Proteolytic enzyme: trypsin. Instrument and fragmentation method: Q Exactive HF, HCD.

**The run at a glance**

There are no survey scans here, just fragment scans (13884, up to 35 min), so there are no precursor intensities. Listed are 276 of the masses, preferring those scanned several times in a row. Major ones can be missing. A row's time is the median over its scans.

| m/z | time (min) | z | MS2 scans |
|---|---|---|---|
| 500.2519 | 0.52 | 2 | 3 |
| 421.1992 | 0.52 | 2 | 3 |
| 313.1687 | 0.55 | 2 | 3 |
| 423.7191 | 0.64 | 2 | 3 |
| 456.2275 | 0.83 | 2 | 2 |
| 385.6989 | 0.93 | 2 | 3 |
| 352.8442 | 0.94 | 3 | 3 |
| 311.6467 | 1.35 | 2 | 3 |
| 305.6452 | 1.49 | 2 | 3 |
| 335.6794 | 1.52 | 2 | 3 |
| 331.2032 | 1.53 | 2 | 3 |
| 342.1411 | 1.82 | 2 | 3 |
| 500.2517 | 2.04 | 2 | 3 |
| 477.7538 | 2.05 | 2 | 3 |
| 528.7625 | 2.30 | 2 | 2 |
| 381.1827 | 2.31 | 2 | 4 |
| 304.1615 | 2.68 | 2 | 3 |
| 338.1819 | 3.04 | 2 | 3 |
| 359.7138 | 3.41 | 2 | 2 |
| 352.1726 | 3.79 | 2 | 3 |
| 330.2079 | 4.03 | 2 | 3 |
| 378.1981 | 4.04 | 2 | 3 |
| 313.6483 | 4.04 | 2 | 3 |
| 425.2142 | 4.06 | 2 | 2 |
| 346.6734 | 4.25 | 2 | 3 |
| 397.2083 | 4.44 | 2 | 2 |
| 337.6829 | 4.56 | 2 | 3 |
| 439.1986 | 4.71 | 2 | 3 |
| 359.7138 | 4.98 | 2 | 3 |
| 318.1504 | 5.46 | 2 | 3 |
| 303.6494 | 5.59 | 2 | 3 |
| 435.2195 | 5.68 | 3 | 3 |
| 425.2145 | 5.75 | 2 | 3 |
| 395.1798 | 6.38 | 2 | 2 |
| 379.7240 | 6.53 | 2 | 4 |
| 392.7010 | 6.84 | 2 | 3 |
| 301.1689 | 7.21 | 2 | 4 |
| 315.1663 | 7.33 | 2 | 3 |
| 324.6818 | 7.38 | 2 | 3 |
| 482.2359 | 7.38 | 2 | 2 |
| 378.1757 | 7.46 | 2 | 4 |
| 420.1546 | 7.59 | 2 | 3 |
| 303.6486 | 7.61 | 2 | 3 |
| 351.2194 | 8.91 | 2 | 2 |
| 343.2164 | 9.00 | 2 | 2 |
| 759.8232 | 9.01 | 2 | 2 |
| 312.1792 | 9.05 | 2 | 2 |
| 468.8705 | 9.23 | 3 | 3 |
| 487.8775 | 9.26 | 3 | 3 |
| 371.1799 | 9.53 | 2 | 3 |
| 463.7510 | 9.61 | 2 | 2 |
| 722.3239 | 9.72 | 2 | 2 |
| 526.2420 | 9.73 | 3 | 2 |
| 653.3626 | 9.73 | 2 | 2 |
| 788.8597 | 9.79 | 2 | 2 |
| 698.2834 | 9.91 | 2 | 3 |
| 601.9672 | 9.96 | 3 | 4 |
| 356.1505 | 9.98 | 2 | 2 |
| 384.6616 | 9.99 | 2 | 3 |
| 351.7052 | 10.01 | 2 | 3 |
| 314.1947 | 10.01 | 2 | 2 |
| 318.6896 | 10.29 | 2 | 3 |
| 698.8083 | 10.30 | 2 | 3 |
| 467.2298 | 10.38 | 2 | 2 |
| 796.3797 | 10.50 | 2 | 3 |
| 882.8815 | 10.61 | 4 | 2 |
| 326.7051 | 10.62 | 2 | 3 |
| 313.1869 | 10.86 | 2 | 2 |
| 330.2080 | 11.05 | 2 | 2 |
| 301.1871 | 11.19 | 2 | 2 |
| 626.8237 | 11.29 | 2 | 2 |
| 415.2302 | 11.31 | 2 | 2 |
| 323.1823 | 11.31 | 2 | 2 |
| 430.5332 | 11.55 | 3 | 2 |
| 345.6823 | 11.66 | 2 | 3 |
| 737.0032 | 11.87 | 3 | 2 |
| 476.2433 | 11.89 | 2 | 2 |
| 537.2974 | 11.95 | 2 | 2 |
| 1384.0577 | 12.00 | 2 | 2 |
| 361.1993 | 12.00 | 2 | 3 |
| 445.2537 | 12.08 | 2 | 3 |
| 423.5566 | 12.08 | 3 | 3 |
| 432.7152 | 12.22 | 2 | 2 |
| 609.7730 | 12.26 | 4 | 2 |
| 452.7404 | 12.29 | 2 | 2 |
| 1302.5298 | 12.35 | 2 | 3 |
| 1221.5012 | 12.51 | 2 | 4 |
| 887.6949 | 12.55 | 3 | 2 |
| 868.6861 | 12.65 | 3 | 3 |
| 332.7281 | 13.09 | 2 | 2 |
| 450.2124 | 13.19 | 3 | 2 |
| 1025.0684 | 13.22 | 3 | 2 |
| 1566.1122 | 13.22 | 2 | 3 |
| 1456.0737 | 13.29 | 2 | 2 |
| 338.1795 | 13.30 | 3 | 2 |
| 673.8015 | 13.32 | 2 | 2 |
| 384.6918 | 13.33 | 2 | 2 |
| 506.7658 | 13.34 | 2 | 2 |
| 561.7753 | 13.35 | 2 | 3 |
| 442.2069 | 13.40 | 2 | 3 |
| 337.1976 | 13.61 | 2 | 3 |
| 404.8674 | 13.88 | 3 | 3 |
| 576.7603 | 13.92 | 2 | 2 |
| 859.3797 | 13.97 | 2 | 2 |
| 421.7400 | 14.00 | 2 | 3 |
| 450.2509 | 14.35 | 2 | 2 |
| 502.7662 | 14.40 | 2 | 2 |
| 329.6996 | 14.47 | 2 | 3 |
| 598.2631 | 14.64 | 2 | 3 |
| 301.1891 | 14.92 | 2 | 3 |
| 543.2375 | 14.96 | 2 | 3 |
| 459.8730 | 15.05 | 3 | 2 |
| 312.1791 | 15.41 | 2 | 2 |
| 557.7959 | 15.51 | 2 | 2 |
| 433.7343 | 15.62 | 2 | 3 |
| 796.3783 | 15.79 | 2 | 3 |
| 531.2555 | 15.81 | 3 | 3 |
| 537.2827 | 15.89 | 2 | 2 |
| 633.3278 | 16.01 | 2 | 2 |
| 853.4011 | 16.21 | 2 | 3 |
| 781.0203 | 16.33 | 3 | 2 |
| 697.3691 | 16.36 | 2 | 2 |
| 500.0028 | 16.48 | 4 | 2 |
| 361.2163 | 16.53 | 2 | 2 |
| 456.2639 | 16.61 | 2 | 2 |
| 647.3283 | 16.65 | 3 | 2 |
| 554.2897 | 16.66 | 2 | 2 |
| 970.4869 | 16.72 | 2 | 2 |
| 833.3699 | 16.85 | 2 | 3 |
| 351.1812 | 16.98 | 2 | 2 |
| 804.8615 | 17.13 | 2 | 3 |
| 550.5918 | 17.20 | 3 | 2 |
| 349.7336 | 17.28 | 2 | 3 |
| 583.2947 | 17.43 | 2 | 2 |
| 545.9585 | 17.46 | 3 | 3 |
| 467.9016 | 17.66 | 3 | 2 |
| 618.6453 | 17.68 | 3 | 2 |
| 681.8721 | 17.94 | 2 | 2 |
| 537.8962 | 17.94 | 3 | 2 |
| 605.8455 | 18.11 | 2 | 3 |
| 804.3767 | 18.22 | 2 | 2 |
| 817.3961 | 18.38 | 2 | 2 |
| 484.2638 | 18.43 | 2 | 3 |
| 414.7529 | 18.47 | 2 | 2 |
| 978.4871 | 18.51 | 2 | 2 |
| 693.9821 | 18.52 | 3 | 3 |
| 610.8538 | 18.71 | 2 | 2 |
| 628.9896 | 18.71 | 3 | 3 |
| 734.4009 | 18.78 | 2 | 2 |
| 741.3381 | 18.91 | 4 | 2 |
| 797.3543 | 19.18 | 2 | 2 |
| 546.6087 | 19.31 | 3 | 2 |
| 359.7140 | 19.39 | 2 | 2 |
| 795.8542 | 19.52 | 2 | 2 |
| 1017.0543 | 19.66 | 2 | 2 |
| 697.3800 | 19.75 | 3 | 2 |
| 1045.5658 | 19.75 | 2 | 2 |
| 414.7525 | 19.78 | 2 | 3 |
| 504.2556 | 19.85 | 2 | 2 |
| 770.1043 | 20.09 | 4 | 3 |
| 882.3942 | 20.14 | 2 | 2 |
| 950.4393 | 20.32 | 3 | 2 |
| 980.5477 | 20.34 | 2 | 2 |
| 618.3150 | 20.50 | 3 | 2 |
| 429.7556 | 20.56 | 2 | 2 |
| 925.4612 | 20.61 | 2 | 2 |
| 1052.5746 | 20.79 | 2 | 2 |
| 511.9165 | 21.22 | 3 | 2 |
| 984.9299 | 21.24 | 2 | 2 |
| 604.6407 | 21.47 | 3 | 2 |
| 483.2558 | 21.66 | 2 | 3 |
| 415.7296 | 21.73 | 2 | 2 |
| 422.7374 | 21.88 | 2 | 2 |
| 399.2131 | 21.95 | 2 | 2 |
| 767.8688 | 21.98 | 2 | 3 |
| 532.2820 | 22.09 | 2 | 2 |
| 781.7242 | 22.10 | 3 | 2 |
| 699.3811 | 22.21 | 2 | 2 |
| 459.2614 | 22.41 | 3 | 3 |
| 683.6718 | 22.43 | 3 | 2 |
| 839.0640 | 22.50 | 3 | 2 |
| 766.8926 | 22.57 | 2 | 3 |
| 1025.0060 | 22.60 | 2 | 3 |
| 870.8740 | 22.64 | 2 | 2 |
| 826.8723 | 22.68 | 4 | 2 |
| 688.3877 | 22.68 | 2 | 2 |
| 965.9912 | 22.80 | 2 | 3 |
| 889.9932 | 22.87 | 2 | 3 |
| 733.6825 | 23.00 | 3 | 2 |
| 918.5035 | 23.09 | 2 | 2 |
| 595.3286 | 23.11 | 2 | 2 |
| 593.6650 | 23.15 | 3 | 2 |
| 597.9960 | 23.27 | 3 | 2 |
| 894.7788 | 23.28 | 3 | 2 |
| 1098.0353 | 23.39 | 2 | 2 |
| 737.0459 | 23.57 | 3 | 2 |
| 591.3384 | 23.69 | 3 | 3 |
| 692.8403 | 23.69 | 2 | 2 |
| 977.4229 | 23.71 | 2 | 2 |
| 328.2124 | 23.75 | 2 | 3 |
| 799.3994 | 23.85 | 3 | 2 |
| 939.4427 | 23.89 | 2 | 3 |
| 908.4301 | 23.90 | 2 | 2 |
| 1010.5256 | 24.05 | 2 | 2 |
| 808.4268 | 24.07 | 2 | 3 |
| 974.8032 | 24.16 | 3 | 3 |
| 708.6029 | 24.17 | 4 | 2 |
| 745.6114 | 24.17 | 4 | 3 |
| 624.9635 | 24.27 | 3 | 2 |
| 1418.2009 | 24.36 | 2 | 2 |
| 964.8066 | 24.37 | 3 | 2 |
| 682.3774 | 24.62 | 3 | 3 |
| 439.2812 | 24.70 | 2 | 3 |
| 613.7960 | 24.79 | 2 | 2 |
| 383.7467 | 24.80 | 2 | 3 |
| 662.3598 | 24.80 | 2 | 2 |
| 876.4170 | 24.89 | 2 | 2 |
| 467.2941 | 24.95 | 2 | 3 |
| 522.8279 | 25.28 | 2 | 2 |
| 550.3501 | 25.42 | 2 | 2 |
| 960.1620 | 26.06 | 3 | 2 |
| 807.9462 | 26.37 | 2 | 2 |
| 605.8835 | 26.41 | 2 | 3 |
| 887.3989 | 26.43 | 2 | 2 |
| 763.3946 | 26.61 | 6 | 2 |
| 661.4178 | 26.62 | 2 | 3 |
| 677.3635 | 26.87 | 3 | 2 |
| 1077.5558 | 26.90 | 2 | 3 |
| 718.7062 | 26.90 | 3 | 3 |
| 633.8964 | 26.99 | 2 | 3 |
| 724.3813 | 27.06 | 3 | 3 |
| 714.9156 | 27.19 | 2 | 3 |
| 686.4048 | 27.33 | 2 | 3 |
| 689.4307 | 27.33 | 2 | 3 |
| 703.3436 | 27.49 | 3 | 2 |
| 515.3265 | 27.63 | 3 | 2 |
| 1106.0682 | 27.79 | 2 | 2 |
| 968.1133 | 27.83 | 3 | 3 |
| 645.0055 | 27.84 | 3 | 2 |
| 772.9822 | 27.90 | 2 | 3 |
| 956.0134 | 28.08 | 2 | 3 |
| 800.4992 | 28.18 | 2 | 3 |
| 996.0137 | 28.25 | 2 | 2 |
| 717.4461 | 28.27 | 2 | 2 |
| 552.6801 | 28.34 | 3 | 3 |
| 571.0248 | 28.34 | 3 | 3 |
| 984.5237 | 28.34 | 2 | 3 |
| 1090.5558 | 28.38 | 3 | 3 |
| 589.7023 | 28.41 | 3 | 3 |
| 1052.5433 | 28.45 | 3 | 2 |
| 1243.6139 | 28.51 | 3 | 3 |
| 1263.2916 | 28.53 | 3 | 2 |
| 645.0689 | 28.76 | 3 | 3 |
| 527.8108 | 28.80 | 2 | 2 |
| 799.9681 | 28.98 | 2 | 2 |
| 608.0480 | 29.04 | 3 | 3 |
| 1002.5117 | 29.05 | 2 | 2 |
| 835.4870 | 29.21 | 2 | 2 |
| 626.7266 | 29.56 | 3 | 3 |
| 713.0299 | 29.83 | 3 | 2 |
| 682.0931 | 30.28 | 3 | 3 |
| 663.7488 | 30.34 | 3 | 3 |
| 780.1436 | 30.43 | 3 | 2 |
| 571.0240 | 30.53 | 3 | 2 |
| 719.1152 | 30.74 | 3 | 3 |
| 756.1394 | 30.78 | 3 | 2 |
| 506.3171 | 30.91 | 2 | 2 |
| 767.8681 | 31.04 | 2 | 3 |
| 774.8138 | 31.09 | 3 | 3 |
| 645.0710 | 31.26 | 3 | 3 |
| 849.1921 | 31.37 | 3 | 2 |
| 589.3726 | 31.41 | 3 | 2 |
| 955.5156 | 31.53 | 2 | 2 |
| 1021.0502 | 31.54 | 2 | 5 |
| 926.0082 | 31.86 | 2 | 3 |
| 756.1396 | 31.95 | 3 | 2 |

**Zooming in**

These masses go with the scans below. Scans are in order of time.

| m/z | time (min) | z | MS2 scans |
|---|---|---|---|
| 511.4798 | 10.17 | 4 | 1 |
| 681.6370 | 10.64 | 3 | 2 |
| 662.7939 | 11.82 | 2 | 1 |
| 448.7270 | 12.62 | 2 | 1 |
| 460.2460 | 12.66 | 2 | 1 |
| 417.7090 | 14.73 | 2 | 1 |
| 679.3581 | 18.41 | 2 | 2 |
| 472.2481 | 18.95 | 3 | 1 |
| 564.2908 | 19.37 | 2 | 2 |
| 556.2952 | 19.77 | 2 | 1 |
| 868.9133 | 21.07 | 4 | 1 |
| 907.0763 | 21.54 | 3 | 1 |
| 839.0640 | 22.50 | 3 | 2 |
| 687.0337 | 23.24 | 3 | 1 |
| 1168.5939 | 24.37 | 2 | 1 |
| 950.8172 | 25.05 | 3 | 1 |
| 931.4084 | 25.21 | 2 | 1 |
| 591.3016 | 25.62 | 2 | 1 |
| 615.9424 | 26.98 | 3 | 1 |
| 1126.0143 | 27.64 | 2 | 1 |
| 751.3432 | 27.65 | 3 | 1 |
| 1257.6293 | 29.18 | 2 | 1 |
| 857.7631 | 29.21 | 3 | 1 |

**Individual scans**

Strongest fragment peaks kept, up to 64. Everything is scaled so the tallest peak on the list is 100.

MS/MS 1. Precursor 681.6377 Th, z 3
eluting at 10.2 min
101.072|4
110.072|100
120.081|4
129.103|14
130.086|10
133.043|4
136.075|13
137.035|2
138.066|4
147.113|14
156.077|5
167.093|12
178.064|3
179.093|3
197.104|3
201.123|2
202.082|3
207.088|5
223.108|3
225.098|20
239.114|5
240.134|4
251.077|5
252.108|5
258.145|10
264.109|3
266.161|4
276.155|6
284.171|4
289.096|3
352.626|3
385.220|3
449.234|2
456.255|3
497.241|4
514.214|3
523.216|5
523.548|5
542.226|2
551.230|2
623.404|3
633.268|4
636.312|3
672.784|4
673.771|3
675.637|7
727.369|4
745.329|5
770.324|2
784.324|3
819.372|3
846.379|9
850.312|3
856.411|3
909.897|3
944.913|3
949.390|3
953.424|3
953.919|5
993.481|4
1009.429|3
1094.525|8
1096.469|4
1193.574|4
Assignments:
147.113: y1
276.155: y2
727.369: y6
856.411: y7
993.481: y8
497.241: y8++
1094.525: y9
1193.574: y10
909.897: y15++
953.424: y16++
225.098: b2
850.312: b7
949.390: b8
784.324: b13++
129.103: y1-H2O
130.086: y1-NH3
258.145: y2-H2O
944.913: y16-NH3++
207.088: b2-H2O
352.626: b6-H2O++
197.104: a2
675.637: precursor-H2O+++
201.123: internal-VT
239.114: internal-TH
252.108: internal-GH[+57.0215]
289.096: internal-C[+57.0215]Q
101.072: imm. Q
110.072: imm. H
133.043: imm. C(cam)
136.075: imm. Y
953.919: y16++ isotope
Ranked matches:
* HSSYSC[+57.0215]QVTHEGH[+57.0215]TVEK, probability 0.70
* anything else, probability 0.30

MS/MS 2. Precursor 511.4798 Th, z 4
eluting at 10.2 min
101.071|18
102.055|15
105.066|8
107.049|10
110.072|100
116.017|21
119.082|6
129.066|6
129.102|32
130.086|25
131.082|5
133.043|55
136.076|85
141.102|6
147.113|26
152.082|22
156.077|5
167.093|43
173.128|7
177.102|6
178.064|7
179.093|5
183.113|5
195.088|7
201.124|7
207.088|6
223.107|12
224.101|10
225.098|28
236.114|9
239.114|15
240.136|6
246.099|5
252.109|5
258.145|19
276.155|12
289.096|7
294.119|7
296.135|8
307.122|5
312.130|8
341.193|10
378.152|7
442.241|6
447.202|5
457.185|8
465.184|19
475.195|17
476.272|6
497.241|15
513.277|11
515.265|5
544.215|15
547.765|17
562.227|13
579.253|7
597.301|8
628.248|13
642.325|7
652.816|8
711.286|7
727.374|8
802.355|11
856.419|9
Assignments:
147.113: y1
276.155: y2
476.272: y4
727.374: y6
856.419: y7
497.241: y8++
547.765: y9++
597.301: y10++
225.098: b2
312.130: b3
475.195: b4
562.227: b5
129.102: y1-H2O
130.086: y1-NH3
258.145: y2-H2O
652.816: y11-NH3++
207.088: b2-H2O
294.119: b3-H2O
457.185: b4-H2O
544.215: b5-H2O
447.202: a4
173.128: internal-VT-CO
183.113: internal-VT-H2O
201.124: internal-VT
239.114: internal-TH
252.109: internal-GH[+57.0215]
289.096: internal-C[+57.0215]Q
296.135: internal-H[+57.0215]T
101.071: imm. Q
102.055: imm. E
110.072: imm. H
133.043: imm. C(cam)
136.076: imm. Y
Ranked matches:
* HSSYSC[+57.0215]QVTHEGH[+57.0215]TVEK, probability 0.70
* anything else, probability 0.30

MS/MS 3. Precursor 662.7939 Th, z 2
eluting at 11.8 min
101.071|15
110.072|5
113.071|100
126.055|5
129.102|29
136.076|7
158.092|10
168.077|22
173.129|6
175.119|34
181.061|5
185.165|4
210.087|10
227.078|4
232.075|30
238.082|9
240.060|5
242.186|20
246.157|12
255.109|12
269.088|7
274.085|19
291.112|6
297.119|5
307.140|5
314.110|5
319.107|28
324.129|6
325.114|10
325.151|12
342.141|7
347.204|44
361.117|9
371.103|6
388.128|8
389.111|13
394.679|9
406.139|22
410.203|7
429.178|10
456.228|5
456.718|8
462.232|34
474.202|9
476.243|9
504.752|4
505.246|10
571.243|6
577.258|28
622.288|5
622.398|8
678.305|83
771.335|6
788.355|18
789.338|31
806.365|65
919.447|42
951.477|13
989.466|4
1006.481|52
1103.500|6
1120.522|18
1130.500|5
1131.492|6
Assignments:
175.119: y1
246.157: y2
347.204: y3
462.232: y4
577.258: y5
678.305: y6
806.365: y7
919.447: y8
1006.481: y9
1120.522: y10
319.107: b2
406.139: b3
158.092: y1-NH3
788.355: y7-H2O
789.338: y7-NH3
394.679: y7-H2O++
1103.500: y10-NH3
255.109: b2-CH4SO
342.141: b3-CH4SO
388.128: b3-H2O
389.111: b3-NH3
291.112: a2
101.071: imm. Q
Ranked matches:
* [+57.0215]-M[+15.9949]NSLQTDDTAR, probability 0.90

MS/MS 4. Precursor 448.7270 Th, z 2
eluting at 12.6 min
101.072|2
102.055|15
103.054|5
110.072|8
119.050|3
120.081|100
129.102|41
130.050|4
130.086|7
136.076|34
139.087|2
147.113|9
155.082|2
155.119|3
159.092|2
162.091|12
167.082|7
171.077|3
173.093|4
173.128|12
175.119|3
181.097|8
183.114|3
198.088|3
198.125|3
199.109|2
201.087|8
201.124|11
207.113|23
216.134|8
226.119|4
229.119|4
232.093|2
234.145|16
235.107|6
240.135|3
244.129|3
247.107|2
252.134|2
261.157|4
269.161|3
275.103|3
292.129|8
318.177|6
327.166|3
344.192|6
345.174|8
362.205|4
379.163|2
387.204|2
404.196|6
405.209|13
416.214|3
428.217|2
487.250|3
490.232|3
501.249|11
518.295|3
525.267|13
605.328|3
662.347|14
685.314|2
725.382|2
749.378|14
Assignments:
147.113: y1
261.157: y2
318.177: y3
405.209: y4
518.295: y5
605.328: y6
662.347: y7
749.378: y8
235.107: b2
292.129: b3
379.163: b4
129.102: y1-H2O
130.086: y1-NH3
244.129: y2-NH3
387.204: y4-H2O
207.113: a2
173.128: internal-SI-CO
183.114: internal-SI-H2O
201.124: internal-SI
232.093: internal-SGS
345.174: internal-SGSI
120.081: imm. F
Ranked matches:
* FSGSISGNK, probability 0.99

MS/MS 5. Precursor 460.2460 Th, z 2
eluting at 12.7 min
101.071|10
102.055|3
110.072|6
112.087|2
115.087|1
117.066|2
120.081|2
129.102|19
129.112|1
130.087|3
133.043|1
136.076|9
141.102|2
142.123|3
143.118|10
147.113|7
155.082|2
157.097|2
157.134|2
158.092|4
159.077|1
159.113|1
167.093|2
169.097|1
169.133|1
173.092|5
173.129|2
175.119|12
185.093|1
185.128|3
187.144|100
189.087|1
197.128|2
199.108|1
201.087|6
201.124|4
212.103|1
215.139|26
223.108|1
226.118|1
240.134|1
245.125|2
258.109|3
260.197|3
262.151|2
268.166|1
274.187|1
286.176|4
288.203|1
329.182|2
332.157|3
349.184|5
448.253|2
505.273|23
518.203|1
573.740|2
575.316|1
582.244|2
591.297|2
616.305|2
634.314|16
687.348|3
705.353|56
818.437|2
Assignments:
175.119: y1
262.151: y2
349.184: y3
448.253: y4
505.273: y5
634.314: y6
705.353: y7
818.437: y8
215.139: b2
286.176: b3
158.092: y1-NH3
245.125: y2-NH3
332.157: y3-NH3
616.305: y6-H2O
687.348: y7-H2O
197.128: b2-H2O
268.166: b3-H2O
187.144: a2
129.102: internal-GV-CO
157.097: internal-GV
157.134: internal-LA-CO
173.092: internal-AE-CO
185.128: internal-LA
201.087: internal-AE
258.109: internal-AEG
102.055: imm. E
112.087: imm. R-NH3
129.112: imm. R
Ranked matches:
* TLAEGVSSR, probability 0.75
* anything else, probability 0.25

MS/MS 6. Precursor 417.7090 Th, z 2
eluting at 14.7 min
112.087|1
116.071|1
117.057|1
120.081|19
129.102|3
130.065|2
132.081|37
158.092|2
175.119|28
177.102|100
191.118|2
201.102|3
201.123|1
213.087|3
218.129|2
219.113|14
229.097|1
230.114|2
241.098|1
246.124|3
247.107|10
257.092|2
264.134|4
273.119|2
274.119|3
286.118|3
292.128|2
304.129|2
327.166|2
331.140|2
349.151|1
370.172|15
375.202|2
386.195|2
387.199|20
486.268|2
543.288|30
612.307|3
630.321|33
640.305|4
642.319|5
Assignments:
175.119: y1
387.199: y3
486.268: y4
543.288: y5
630.321: y6
292.128: b2
349.151: b3
158.092: y1-NH3
273.119: y2-NH3
370.172: y3-NH3
612.307: y6-H2O
274.119: b2-H2O
331.140: b3-H2O
177.102: a1
264.134: a2
213.087: internal-PD
112.087: imm. R-NH3
120.081: imm. F
Ranked matches:
* [+57.0215]-FSGVPDR, probability 0.85
* anything else, probability 0.15

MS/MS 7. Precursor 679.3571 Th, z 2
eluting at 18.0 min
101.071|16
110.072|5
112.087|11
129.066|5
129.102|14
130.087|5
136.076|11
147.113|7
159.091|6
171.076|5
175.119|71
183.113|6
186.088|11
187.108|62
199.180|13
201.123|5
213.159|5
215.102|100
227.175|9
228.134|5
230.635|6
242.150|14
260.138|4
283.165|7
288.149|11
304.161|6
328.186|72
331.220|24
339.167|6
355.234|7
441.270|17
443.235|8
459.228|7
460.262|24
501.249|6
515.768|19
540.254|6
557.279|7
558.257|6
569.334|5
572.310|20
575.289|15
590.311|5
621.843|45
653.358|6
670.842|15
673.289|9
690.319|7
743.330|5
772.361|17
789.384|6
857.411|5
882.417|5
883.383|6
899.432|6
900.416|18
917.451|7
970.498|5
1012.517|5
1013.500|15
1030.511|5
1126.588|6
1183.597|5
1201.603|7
Assignments:
175.119: y1
331.220: y2
460.262: y3
575.289: y4
690.319: y5
789.384: y6
917.451: y7
459.228: y7++
515.768: y8++
572.310: y9++
621.843: y10++
215.102: b2
328.186: b3
441.270: b4
569.334: b5
1183.597: b10
443.235: y3-NH3
557.279: y4-H2O
558.257: y4-NH3
673.289: y5-NH3
772.361: y6-NH3
899.432: y7-H2O
900.416: y7-NH3
1012.517: y8-H2O
1013.500: y8-NH3
1126.588: y9-NH3
187.108: a2
670.842: precursor-NH3++
199.180: internal-LL-CO
213.159: internal-VL
227.175: internal-LL
228.134: internal-QV
242.150: internal-LQ
355.234: internal-LLQ
101.071: imm. Q
112.087: imm. R-NH3
Ranked matches:
* DVLLQVDDERR, probability 0.99

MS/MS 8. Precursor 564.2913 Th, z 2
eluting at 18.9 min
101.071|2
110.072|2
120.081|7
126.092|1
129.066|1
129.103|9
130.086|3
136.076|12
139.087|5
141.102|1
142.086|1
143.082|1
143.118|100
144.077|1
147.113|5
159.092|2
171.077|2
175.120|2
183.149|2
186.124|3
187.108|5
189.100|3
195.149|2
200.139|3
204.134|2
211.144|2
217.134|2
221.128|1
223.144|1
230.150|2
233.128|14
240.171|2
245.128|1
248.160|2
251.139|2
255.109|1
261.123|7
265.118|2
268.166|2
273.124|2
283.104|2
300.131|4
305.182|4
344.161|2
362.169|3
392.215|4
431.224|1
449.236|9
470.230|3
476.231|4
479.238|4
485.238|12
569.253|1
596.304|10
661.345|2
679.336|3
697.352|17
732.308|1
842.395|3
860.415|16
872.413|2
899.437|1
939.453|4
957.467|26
Assignments:
147.113: y1
248.160: y2
305.182: y3
392.215: y4
449.236: y5
596.304: y6
697.352: y7
129.103: y1-H2O
130.086: y1-NH3
230.150: y2-H2O
300.131: b2-H2O
120.081: imm. F
136.076: imm. Y
Ranked matches:
* [+57.0215]-YPLTFGSGTK, probability 0.60
* anything else, probability 0.40

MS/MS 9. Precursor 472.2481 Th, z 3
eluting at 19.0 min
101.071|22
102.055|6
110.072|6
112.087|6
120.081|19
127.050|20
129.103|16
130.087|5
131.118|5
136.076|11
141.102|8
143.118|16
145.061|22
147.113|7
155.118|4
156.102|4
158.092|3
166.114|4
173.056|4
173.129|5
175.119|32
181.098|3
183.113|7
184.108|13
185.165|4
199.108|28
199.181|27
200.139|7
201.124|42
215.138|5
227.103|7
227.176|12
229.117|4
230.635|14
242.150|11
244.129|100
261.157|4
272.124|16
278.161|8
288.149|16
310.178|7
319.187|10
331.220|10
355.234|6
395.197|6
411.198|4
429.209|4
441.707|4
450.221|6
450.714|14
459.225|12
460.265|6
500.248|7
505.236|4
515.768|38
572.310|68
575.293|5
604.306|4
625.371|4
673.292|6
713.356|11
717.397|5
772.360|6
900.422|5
Relative to scan 7, this peptide measures about 57.02 Da heavier. Recurring here: that scan's y1, y2, y3, y4, y7++, y8++ and y9++. Moved by the same mass: that scan's b2 to 272.124.
Assignments:
175.119: y1
331.220: y2
166.114: y2++
460.265: y3
230.635: y3++
575.293: y4
288.149: y4++
395.197: y6++
459.225: y7++
515.768: y8++
572.310: y9++
173.056: b1
272.124: b2
158.092: y1-NH3
673.292: y5-NH3
772.360: y6-NH3
900.422: y7-NH3
450.221: y7-H2O++
450.714: y7-NH3++
145.061: a1
244.129: a2
199.181: internal-LL-CO
227.176: internal-LL
242.150: internal-LQ
355.234: internal-LLQ
101.071: imm. Q
102.055: imm. E
112.087: imm. R-NH3
Ranked matches:
* [+57.0215]-DVLLQVDDERR, probability 0.75
* D[+57.0215]VLLQVDDERR, probability 0.10
These differ only in where the modification sits.

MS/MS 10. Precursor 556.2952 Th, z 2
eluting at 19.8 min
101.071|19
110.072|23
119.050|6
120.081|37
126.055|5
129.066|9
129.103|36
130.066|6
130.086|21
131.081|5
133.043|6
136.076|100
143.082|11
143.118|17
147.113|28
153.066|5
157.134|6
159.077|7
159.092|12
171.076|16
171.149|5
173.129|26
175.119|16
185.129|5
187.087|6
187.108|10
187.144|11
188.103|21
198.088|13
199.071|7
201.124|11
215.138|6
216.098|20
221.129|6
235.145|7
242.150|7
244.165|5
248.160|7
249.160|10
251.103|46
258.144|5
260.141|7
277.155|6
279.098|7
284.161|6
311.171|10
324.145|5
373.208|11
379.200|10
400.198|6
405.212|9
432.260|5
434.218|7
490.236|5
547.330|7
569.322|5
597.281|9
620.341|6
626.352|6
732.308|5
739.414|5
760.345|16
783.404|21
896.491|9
Assignments:
147.113: y1
248.160: y2
379.200: y3
620.341: y5
783.404: y6
896.491: y7
216.098: b2
129.103: y1-H2O
130.086: y1-NH3
490.236: y4-NH3
198.088: b2-H2O
199.071: b2-NH3
311.171: b3-H2O
188.103: a2
405.212: internal-YLQ
101.071: imm. Q
136.076: imm. Y
Ranked matches:
* NTLYLQMTK, probability 0.99

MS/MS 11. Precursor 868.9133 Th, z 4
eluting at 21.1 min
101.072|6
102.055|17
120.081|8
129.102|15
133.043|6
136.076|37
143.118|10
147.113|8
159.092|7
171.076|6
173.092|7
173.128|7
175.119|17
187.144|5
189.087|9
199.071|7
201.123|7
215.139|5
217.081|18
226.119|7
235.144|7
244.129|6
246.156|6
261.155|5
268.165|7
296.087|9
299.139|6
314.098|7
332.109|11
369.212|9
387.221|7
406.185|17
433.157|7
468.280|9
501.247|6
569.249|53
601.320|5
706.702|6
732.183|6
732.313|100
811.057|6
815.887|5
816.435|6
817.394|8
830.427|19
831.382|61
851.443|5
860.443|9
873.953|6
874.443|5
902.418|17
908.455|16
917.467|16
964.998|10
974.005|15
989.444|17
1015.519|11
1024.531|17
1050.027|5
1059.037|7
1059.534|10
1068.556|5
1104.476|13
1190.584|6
Assignments: none
Ranked matches: no confident match

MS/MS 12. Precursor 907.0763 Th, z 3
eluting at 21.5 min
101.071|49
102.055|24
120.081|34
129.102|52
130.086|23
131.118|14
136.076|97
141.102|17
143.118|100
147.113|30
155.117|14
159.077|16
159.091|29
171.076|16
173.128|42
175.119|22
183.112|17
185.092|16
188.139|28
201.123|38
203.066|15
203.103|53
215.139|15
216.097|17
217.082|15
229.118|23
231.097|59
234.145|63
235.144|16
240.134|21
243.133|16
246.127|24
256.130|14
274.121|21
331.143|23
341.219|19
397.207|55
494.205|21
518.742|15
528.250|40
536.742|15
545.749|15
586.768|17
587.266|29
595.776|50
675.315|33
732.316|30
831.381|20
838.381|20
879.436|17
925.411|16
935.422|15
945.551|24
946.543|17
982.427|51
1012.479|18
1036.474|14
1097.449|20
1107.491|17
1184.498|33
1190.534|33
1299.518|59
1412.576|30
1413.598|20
Assignments:
147.113: y1
234.145: y2
397.207: y3
528.250: y4
675.315: y5
838.381: y6
925.411: y7
982.427: y8
1097.449: y9
1184.498: y10
1299.518: y11
231.097: b2
935.422: b7
1036.474: b8
518.742: b8++
1107.491: b9
129.102: y1-H2O
130.086: y1-NH3
545.749: b9-NH3++
1190.534: b10-H2O
595.776: b10-H2O++
203.103: a2
173.128: internal-TV-CO
183.112: internal-TV-H2O
201.123: internal-TV
203.066: internal-DS
216.097: internal-NT
229.118: internal-LD
101.071: imm. Q
102.055: imm. E
120.081: imm. F
136.076: imm. Y
Ranked matches:
* TEQNYK[+57.0215]NTATVLDSDGSYFMYSK, probability 0.35
* [+57.0215]-TEQNYKNTATVLDSDGSYFMYSK, probability 0.30
* anything else, probability 0.35
These differ only in where the modification sits.

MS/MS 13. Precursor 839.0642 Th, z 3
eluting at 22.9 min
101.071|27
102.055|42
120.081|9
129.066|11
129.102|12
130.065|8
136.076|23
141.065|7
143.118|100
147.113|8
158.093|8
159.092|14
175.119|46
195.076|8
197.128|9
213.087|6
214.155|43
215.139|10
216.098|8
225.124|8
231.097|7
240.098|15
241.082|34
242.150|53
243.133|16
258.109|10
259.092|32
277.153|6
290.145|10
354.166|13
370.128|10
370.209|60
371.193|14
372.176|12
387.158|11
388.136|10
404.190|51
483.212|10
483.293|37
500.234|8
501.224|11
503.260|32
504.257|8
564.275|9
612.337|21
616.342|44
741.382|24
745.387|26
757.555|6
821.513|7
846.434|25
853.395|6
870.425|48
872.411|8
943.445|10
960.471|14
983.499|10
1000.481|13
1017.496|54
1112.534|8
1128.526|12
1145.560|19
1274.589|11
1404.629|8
Assignments:
175.119: y1
290.145: y2
404.190: y3
503.260: y4
616.342: y5
745.387: y6
846.434: y7
960.471: y8
1017.496: y9
1145.560: y10
1274.589: y11
242.150: b2
370.209: b3
483.293: b4
612.337: b5
741.382: b6
870.425: b7
983.499: b8
1112.534: b9
158.093: y1-NH3
387.158: y3-NH3
943.445: y8-NH3
1000.481: y9-NH3
1128.526: y10-NH3
564.275: y10-H2O++
853.395: b7-NH3
143.118: a1
214.155: a2
213.087: internal-TE-H2O
215.139: internal-LE-CO
216.098: internal-NT
225.124: internal-LE-H2O
231.097: internal-TE
240.098: internal-EQ-H2O
241.082: internal-EE-H2O
243.133: internal-LE
258.109: internal-EQ
259.092: internal-EE
354.166: internal-LEE-H2O
370.128: internal-EEE-H2O
371.193: internal-QLE
372.176: internal-LEE
388.136: internal-EEE
500.234: internal-QLEE
501.224: internal-LEEE
101.071: imm. Q
102.055: imm. E
Ranked matches:
* [+57.0215]-IAQLEEELEEEQGNTELVNDR, probability 0.75
* anything else, probability 0.25

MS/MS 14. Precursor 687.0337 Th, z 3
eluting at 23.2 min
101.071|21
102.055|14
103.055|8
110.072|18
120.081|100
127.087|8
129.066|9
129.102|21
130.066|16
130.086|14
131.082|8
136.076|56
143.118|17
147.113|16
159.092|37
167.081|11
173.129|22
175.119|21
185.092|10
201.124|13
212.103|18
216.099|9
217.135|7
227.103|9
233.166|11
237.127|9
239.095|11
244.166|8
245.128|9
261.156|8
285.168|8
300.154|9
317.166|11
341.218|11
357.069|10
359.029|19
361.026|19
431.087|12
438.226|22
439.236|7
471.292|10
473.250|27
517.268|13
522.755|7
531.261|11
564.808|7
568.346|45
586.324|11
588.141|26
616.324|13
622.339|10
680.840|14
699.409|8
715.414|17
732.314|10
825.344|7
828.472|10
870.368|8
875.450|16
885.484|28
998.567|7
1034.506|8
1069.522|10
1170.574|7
Assignments:
175.119: y1
473.250: y5
237.127: y5++
586.324: y6
699.409: y7
828.472: y8
885.484: y9
998.567: y10
285.168: b2
439.236: b4
317.166: b6++
875.450: b8
438.226: b8++
531.261: b9++
616.324: b11++
680.840: b12++
522.755: b9-NH3++
101.071: a1
300.154: internal-GLE
102.055: imm. E
110.072: imm. H
159.092: imm. W
Ranked matches:
* QRPGHGLEWIGEILPGSGR, probability 0.99

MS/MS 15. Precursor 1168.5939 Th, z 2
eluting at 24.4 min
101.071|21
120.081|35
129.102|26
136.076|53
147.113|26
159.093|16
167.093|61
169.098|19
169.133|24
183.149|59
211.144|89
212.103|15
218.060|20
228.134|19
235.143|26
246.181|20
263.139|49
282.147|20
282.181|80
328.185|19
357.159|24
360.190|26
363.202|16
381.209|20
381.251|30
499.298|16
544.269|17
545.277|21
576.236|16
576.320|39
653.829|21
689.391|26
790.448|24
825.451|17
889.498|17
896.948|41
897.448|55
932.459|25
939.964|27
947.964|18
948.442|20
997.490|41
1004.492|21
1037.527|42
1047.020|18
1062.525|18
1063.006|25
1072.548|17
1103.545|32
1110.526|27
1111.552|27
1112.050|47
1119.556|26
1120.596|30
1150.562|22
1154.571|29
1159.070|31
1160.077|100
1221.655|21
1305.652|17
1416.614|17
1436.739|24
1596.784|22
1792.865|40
Assignments:
147.113: y1
246.181: y2
576.320: y5
689.391: y6
790.448: y7
1120.596: y11
1221.655: y12
1436.739: y15
1596.784: y16
1792.865: y18
896.948: y18++
932.459: y19++
1037.527: y21++
263.139: b2
360.190: b3
129.102: y1-H2O
1305.652: y13-NH3
235.143: a2
1160.077: precursor-NH3++
282.181: internal-PLA
357.159: internal-PVC[+57.0215]
381.251: internal-LAPV
136.076: imm. Y
897.448: y18++ isotope
Ranked matches:
* VYPLAPVC[+57.0215]GGTTGSSVTLGC[+57.0215]LVK, probability 0.90

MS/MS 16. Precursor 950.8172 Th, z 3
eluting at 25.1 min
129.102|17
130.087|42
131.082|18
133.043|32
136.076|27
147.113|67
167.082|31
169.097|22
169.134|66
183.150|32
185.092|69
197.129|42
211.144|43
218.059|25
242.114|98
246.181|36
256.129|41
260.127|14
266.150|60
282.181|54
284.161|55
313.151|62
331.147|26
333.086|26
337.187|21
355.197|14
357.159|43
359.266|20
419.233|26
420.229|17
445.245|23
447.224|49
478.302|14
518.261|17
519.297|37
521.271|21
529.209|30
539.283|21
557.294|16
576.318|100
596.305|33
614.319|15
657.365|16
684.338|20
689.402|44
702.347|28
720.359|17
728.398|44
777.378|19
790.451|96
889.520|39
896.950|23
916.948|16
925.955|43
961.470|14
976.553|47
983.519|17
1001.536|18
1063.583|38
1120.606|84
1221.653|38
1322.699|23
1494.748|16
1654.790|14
Assignments: none
Ranked matches: not identified

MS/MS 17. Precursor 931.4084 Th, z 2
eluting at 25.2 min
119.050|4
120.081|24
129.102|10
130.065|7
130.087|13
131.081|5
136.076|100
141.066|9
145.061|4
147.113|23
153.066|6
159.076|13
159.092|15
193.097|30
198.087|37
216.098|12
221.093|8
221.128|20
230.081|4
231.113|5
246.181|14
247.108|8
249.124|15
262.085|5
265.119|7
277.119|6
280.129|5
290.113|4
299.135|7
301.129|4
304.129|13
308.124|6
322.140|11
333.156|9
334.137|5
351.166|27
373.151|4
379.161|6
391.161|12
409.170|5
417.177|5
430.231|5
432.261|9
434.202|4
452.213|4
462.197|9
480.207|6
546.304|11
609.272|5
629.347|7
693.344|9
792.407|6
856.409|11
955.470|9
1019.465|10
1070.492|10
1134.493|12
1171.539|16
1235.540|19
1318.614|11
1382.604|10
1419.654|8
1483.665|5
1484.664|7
Assignments:
147.113: y1
246.181: y2
432.261: y3
546.304: y4
693.344: y5
856.409: y6
1019.465: y7
1134.493: y8
1235.540: y9
1382.604: y10
1483.665: y11
159.076: b2
216.098: b3
379.161: b4
480.207: b5
129.102: y1-H2O
130.087: y1-NH3
792.407: y6-CH4SO
955.470: y7-CH4SO
1070.492: y8-CH4SO
1171.539: y9-CH4SO
1318.614: y10-CH4SO
1419.654: y11-CH4SO
141.066: b2-H2O
198.087: b3-H2O
462.197: b5-H2O
609.272: b6-H2O
131.081: a2
351.166: a4
452.213: a5
145.061: internal-SG
193.097: internal-GY-CO
221.093: internal-GY
221.128: internal-TF-CO
231.113: internal-TF-H2O
247.108: internal-YT-H2O
249.124: internal-TF
262.085: internal-M[+15.9949]N
265.119: internal-YT
290.113: internal-SGY-H2O
301.129: internal-NW
304.129: internal-GYT-H2O
308.124: internal-SGY
322.140: internal-GYT
409.170: internal-SGYT
120.081: imm. F
136.076: imm. Y
159.092: imm. W
1484.664: y11 isotope
Ranked matches:
* ASGYTFTDYYM[+15.9949]NWVK, probability 0.99

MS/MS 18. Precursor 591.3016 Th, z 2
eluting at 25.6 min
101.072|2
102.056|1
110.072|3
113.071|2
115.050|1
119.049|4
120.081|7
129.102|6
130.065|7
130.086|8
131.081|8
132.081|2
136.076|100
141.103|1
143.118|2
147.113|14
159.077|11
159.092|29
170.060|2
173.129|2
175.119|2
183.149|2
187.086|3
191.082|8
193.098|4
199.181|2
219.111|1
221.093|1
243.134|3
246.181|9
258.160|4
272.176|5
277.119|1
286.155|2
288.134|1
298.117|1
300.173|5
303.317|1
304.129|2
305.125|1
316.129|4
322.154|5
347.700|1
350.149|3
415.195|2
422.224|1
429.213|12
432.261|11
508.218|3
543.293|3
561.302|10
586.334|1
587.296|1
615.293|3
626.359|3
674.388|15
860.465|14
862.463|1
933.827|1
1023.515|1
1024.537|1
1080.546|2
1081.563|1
Assignments:
147.113: y1
246.181: y2
432.261: y3
561.302: y4
674.388: y5
860.465: y6
1080.546: y8
159.077: b2
508.218: b4
129.102: y1-H2O
130.086: y1-NH3
543.293: y4-H2O
422.224: y6-NH3++
304.129: b3-H2O
131.081: a2
193.098: internal-GY-CO
221.093: internal-GY
243.134: internal-IE
258.160: internal-WV-CO
272.176: internal-WI-CO
286.155: internal-WV
288.134: internal-EW-CO
298.117: internal-EW-H2O
300.173: internal-WI
316.129: internal-EW
322.154: internal-YW-CO
350.149: internal-YW
415.195: internal-EWV
429.213: internal-WIE
615.293: internal-WIEW
102.056: imm. E
136.076: imm. Y
159.092: imm. W
Ranked matches:
* TGYWIEWVK, probability 0.99

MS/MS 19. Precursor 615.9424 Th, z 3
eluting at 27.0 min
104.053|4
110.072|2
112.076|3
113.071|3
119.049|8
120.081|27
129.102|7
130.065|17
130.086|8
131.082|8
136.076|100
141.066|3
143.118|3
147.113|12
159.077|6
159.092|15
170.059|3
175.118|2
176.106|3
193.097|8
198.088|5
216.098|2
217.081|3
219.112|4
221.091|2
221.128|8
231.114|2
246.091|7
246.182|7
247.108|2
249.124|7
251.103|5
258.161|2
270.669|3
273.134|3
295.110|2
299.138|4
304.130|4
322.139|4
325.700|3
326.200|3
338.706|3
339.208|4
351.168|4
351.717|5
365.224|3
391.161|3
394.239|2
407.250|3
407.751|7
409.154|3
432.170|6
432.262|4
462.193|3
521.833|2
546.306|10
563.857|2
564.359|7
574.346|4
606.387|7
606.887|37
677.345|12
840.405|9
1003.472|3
Compared with scan 17, the neutral mass is about 16.00 Da lighter. Shared peaks include scan 17's b2, b3, y1, y2, y3 and y4. Moved by the same mass: that scan's y5 to 677.345, y6 to 840.405, y7 to 1003.472.
Assignments:
147.113: y1
246.182: y2
432.262: y3
546.306: y4
677.345: y5
840.405: y6
1003.472: y7
159.077: b2
216.098: b3
129.102: y1-H2O
130.086: y1-NH3
141.066: b2-H2O
198.088: b3-H2O
131.082: a2
193.097: internal-GY-CO
217.081: internal-TD
221.091: internal-GY
221.128: internal-TF-CO
231.114: internal-TF-H2O
246.091: internal-MN
249.124: internal-TF
295.110: internal-YM
304.130: internal-GYT-H2O
322.139: internal-GYT
409.154: internal-YMN
432.170: internal-MNW
104.053: imm. M
120.081: imm. F
136.076: imm. Y
159.092: imm. W
Ranked matches:
* ASGYTFTDYYMNWVK, probability 0.99

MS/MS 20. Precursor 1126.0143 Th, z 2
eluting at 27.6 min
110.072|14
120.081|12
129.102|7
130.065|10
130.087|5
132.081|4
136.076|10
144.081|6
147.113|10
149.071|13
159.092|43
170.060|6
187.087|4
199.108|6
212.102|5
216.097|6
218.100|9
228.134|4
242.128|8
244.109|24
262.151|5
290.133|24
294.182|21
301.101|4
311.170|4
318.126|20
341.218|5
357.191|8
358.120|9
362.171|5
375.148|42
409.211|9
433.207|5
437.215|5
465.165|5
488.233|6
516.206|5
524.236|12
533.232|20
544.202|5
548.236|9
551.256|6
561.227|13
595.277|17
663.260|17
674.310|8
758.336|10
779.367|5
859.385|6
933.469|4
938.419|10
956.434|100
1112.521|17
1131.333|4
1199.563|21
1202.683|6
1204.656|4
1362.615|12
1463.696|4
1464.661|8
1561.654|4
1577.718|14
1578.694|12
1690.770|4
Assignments:
147.113: y1
294.182: y2
409.211: y3
524.236: y4
595.277: y5
758.336: y6
859.385: y7
956.434: y8
1112.521: y10
1199.563: y11
1362.615: y12
1463.696: y13
1577.718: y14
1690.770: y15
318.126: b2
375.148: b3
561.227: b4
674.310: b5
129.102: y1-H2O
130.087: y1-NH3
938.419: y8-H2O
290.133: a2
533.232: a4
199.108: internal-PT
216.097: internal-NT
228.134: internal-IN
244.109: internal-GW
357.191: internal-GWI
362.171: internal-PTY
433.207: internal-PTYA
465.165: internal-YADD
488.233: internal-MGWI
548.236: internal-PTYAD
663.260: internal-PTYADD
120.081: imm. F
136.076: imm. Y
159.092: imm. W
Ranked matches:
* WMGWINTYSGVPTYADDFK, probability 0.99

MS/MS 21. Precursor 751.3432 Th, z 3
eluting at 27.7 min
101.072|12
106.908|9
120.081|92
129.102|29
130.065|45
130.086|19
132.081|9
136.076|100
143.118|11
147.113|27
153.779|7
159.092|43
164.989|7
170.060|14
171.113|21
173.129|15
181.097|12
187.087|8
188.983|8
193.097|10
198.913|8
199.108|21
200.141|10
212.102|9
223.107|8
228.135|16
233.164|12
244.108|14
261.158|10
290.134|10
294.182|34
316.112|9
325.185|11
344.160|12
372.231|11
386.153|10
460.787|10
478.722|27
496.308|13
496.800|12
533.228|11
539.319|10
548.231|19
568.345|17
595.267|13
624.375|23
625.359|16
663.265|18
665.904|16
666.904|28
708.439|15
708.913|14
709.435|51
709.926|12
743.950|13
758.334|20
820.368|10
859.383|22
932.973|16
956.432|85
Assignments:
147.113: y1
294.182: y2
595.267: y5
758.334: y6
859.383: y7
956.432: y8
478.722: y8++
129.102: y1-H2O
130.086: y1-NH3
290.134: a2
171.113: internal-PT-CO
181.097: internal-PT-H2O
199.108: internal-PT
200.141: internal-IN-CO
228.135: internal-IN
244.108: internal-GW
548.231: internal-PTYAD
663.265: internal-PTYADD
120.081: imm. F
136.076: imm. Y
159.092: imm. W
Ranked matches:
* WMGWINTYSGVPTYADDFK picked at isotope +1, probability 0.90

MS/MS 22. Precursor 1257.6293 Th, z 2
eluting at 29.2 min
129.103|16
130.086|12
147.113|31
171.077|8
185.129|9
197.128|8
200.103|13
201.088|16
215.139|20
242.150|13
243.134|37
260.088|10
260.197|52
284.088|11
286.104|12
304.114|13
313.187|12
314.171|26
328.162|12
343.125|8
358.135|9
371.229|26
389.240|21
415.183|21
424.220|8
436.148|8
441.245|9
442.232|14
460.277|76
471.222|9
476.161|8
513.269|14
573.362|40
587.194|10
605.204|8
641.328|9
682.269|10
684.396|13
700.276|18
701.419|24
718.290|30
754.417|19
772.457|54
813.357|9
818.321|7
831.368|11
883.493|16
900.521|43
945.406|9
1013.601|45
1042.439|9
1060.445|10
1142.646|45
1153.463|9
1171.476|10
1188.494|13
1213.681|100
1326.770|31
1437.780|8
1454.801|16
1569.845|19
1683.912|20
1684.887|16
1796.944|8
Assignments:
147.113: y1
260.197: y2
389.240: y3
460.277: y4
573.362: y5
701.419: y6
772.457: y7
900.521: y8
1013.601: y9
1142.646: y10
1213.681: y11
1326.770: y12
1569.845: y14
243.134: b2
415.183: b4
718.290: b7
831.368: b8
1060.445: b10
1188.494: b11
129.103: y1-H2O
130.086: y1-NH3
371.229: y3-H2O
684.396: y6-NH3
883.493: y8-NH3
700.276: b7-H2O
813.357: b8-H2O
1042.439: b10-H2O
1171.476: b11-NH3
215.139: a2
185.129: internal-IA
200.103: internal-QA
201.088: internal-AE
242.150: internal-QI
260.088: internal-GDS
286.104: internal-DST-H2O
304.114: internal-DST
313.187: internal-QIA
314.171: internal-IAE
328.162: internal-QAQ
358.135: internal-NDQ
441.245: internal-LQAQ
442.232: internal-QIAE
471.222: internal-LNDQ
Ranked matches:
* LEGDSTDLNDQIAELQAQIAELK, probability 0.99

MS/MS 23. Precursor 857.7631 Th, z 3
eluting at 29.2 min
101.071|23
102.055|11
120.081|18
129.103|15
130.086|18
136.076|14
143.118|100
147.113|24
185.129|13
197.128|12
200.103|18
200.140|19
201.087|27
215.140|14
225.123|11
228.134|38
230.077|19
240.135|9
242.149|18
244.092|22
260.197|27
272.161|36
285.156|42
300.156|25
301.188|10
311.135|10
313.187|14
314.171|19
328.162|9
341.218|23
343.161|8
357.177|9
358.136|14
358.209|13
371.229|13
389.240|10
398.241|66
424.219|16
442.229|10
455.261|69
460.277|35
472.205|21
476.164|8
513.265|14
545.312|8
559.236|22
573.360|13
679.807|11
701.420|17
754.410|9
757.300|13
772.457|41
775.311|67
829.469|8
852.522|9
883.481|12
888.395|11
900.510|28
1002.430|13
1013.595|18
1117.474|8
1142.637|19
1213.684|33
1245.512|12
Compared with scan 22, this peptide measures about 57.02 Da heavier. Recurring here: scan 22's y4, y5, y6, y7, y8, y9, y10 and y11. Moved by the same mass: that scan's b2 to 300.156, b4 to 472.205, b7 to 775.311, b8 to 888.395, b10 to 1117.474.
Assignments:
147.113: y1
260.197: y2
389.240: y3
460.277: y4
573.360: y5
701.420: y6
772.457: y7
900.510: y8
1013.595: y9
1142.637: y10
1213.684: y11
300.156: b2
357.177: b3
472.205: b4
559.236: b5
775.311: b7
888.395: b8
1002.430: b9
1117.474: b10
1245.512: b11
129.103: y1-H2O
130.086: y1-NH3
371.229: y3-H2O
883.481: y8-NH3
757.300: b7-H2O
143.118: a1
272.161: a2
185.129: internal-IA
200.103: internal-QA
200.140: internal-LN-CO
201.087: internal-AE
228.134: internal-LN
230.077: internal-ND
242.149: internal-QI
244.092: internal-DQ
313.187: internal-QIA
314.171: internal-IAE
328.162: internal-QAQ
343.161: internal-DLN
358.136: internal-NDQ
442.229: internal-QIAE
101.071: imm. Q
102.055: imm. E
Ranked matches:
* [+57.0215]-LEGDSTDLNDQIAELQAQIAELK, probability 0.60
* LE[+57.0215]GDSTDLNDQIAELQAQIAELK, probability 0.15
* anything else, probability 0.25
These differ only in where the modification sits.

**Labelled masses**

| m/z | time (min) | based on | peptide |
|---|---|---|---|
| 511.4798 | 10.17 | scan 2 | HSSYSC[+57.0215]QVTHEGH[+57.0215]TVEK (uncertain) |
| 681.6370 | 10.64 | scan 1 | HSSYSC[+57.0215]QVTHEGH[+57.0215]TVEK (uncertain) |
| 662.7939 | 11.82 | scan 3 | [+57.0215]-M[+15.9949]NSLQTDDTAR |
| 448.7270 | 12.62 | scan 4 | FSGSISGNK |
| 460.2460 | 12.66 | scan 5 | TLAEGVSSR (uncertain) |
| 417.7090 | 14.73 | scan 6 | [+57.0215]-FSGVPDR |
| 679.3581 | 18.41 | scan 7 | DVLLQVDDERR |
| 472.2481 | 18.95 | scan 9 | [+57.0215]-DVLLQVDDERR (site uncertain) |
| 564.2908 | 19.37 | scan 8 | [+57.0215]-YPLTFGSGTK (uncertain) |
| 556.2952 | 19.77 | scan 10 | NTLYLQMTK |
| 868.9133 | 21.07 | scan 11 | not assigned |
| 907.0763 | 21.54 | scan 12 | TEQNYK[+57.0215]NTATVLDSDGSYFMYSK (only a guess) |
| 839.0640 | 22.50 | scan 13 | [+57.0215]-IAQLEEELEEEQGNTELVNDR (uncertain) |
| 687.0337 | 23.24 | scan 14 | QRPGHGLEWIGEILPGSGR |
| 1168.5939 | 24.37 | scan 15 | VYPLAPVC[+57.0215]GGTTGSSVTLGC[+57.0215]LVK |
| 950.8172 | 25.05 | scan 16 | not assigned |
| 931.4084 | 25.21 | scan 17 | ASGYTFTDYYM[+15.9949]NWVK |
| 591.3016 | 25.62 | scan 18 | TGYWIEWVK |
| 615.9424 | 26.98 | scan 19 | ASGYTFTDYYMNWVK |
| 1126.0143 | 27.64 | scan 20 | WMGWINTYSGVPTYADDFK |
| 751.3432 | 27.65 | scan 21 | WMGWINTYSGVPTYADDFK picked at isotope +1 |
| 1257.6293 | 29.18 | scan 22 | LEGDSTDLNDQIAELQAQIAELK |
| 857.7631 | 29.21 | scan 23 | [+57.0215]-LEGDSTDLNDQIAELQAQIAELK (uncertain) |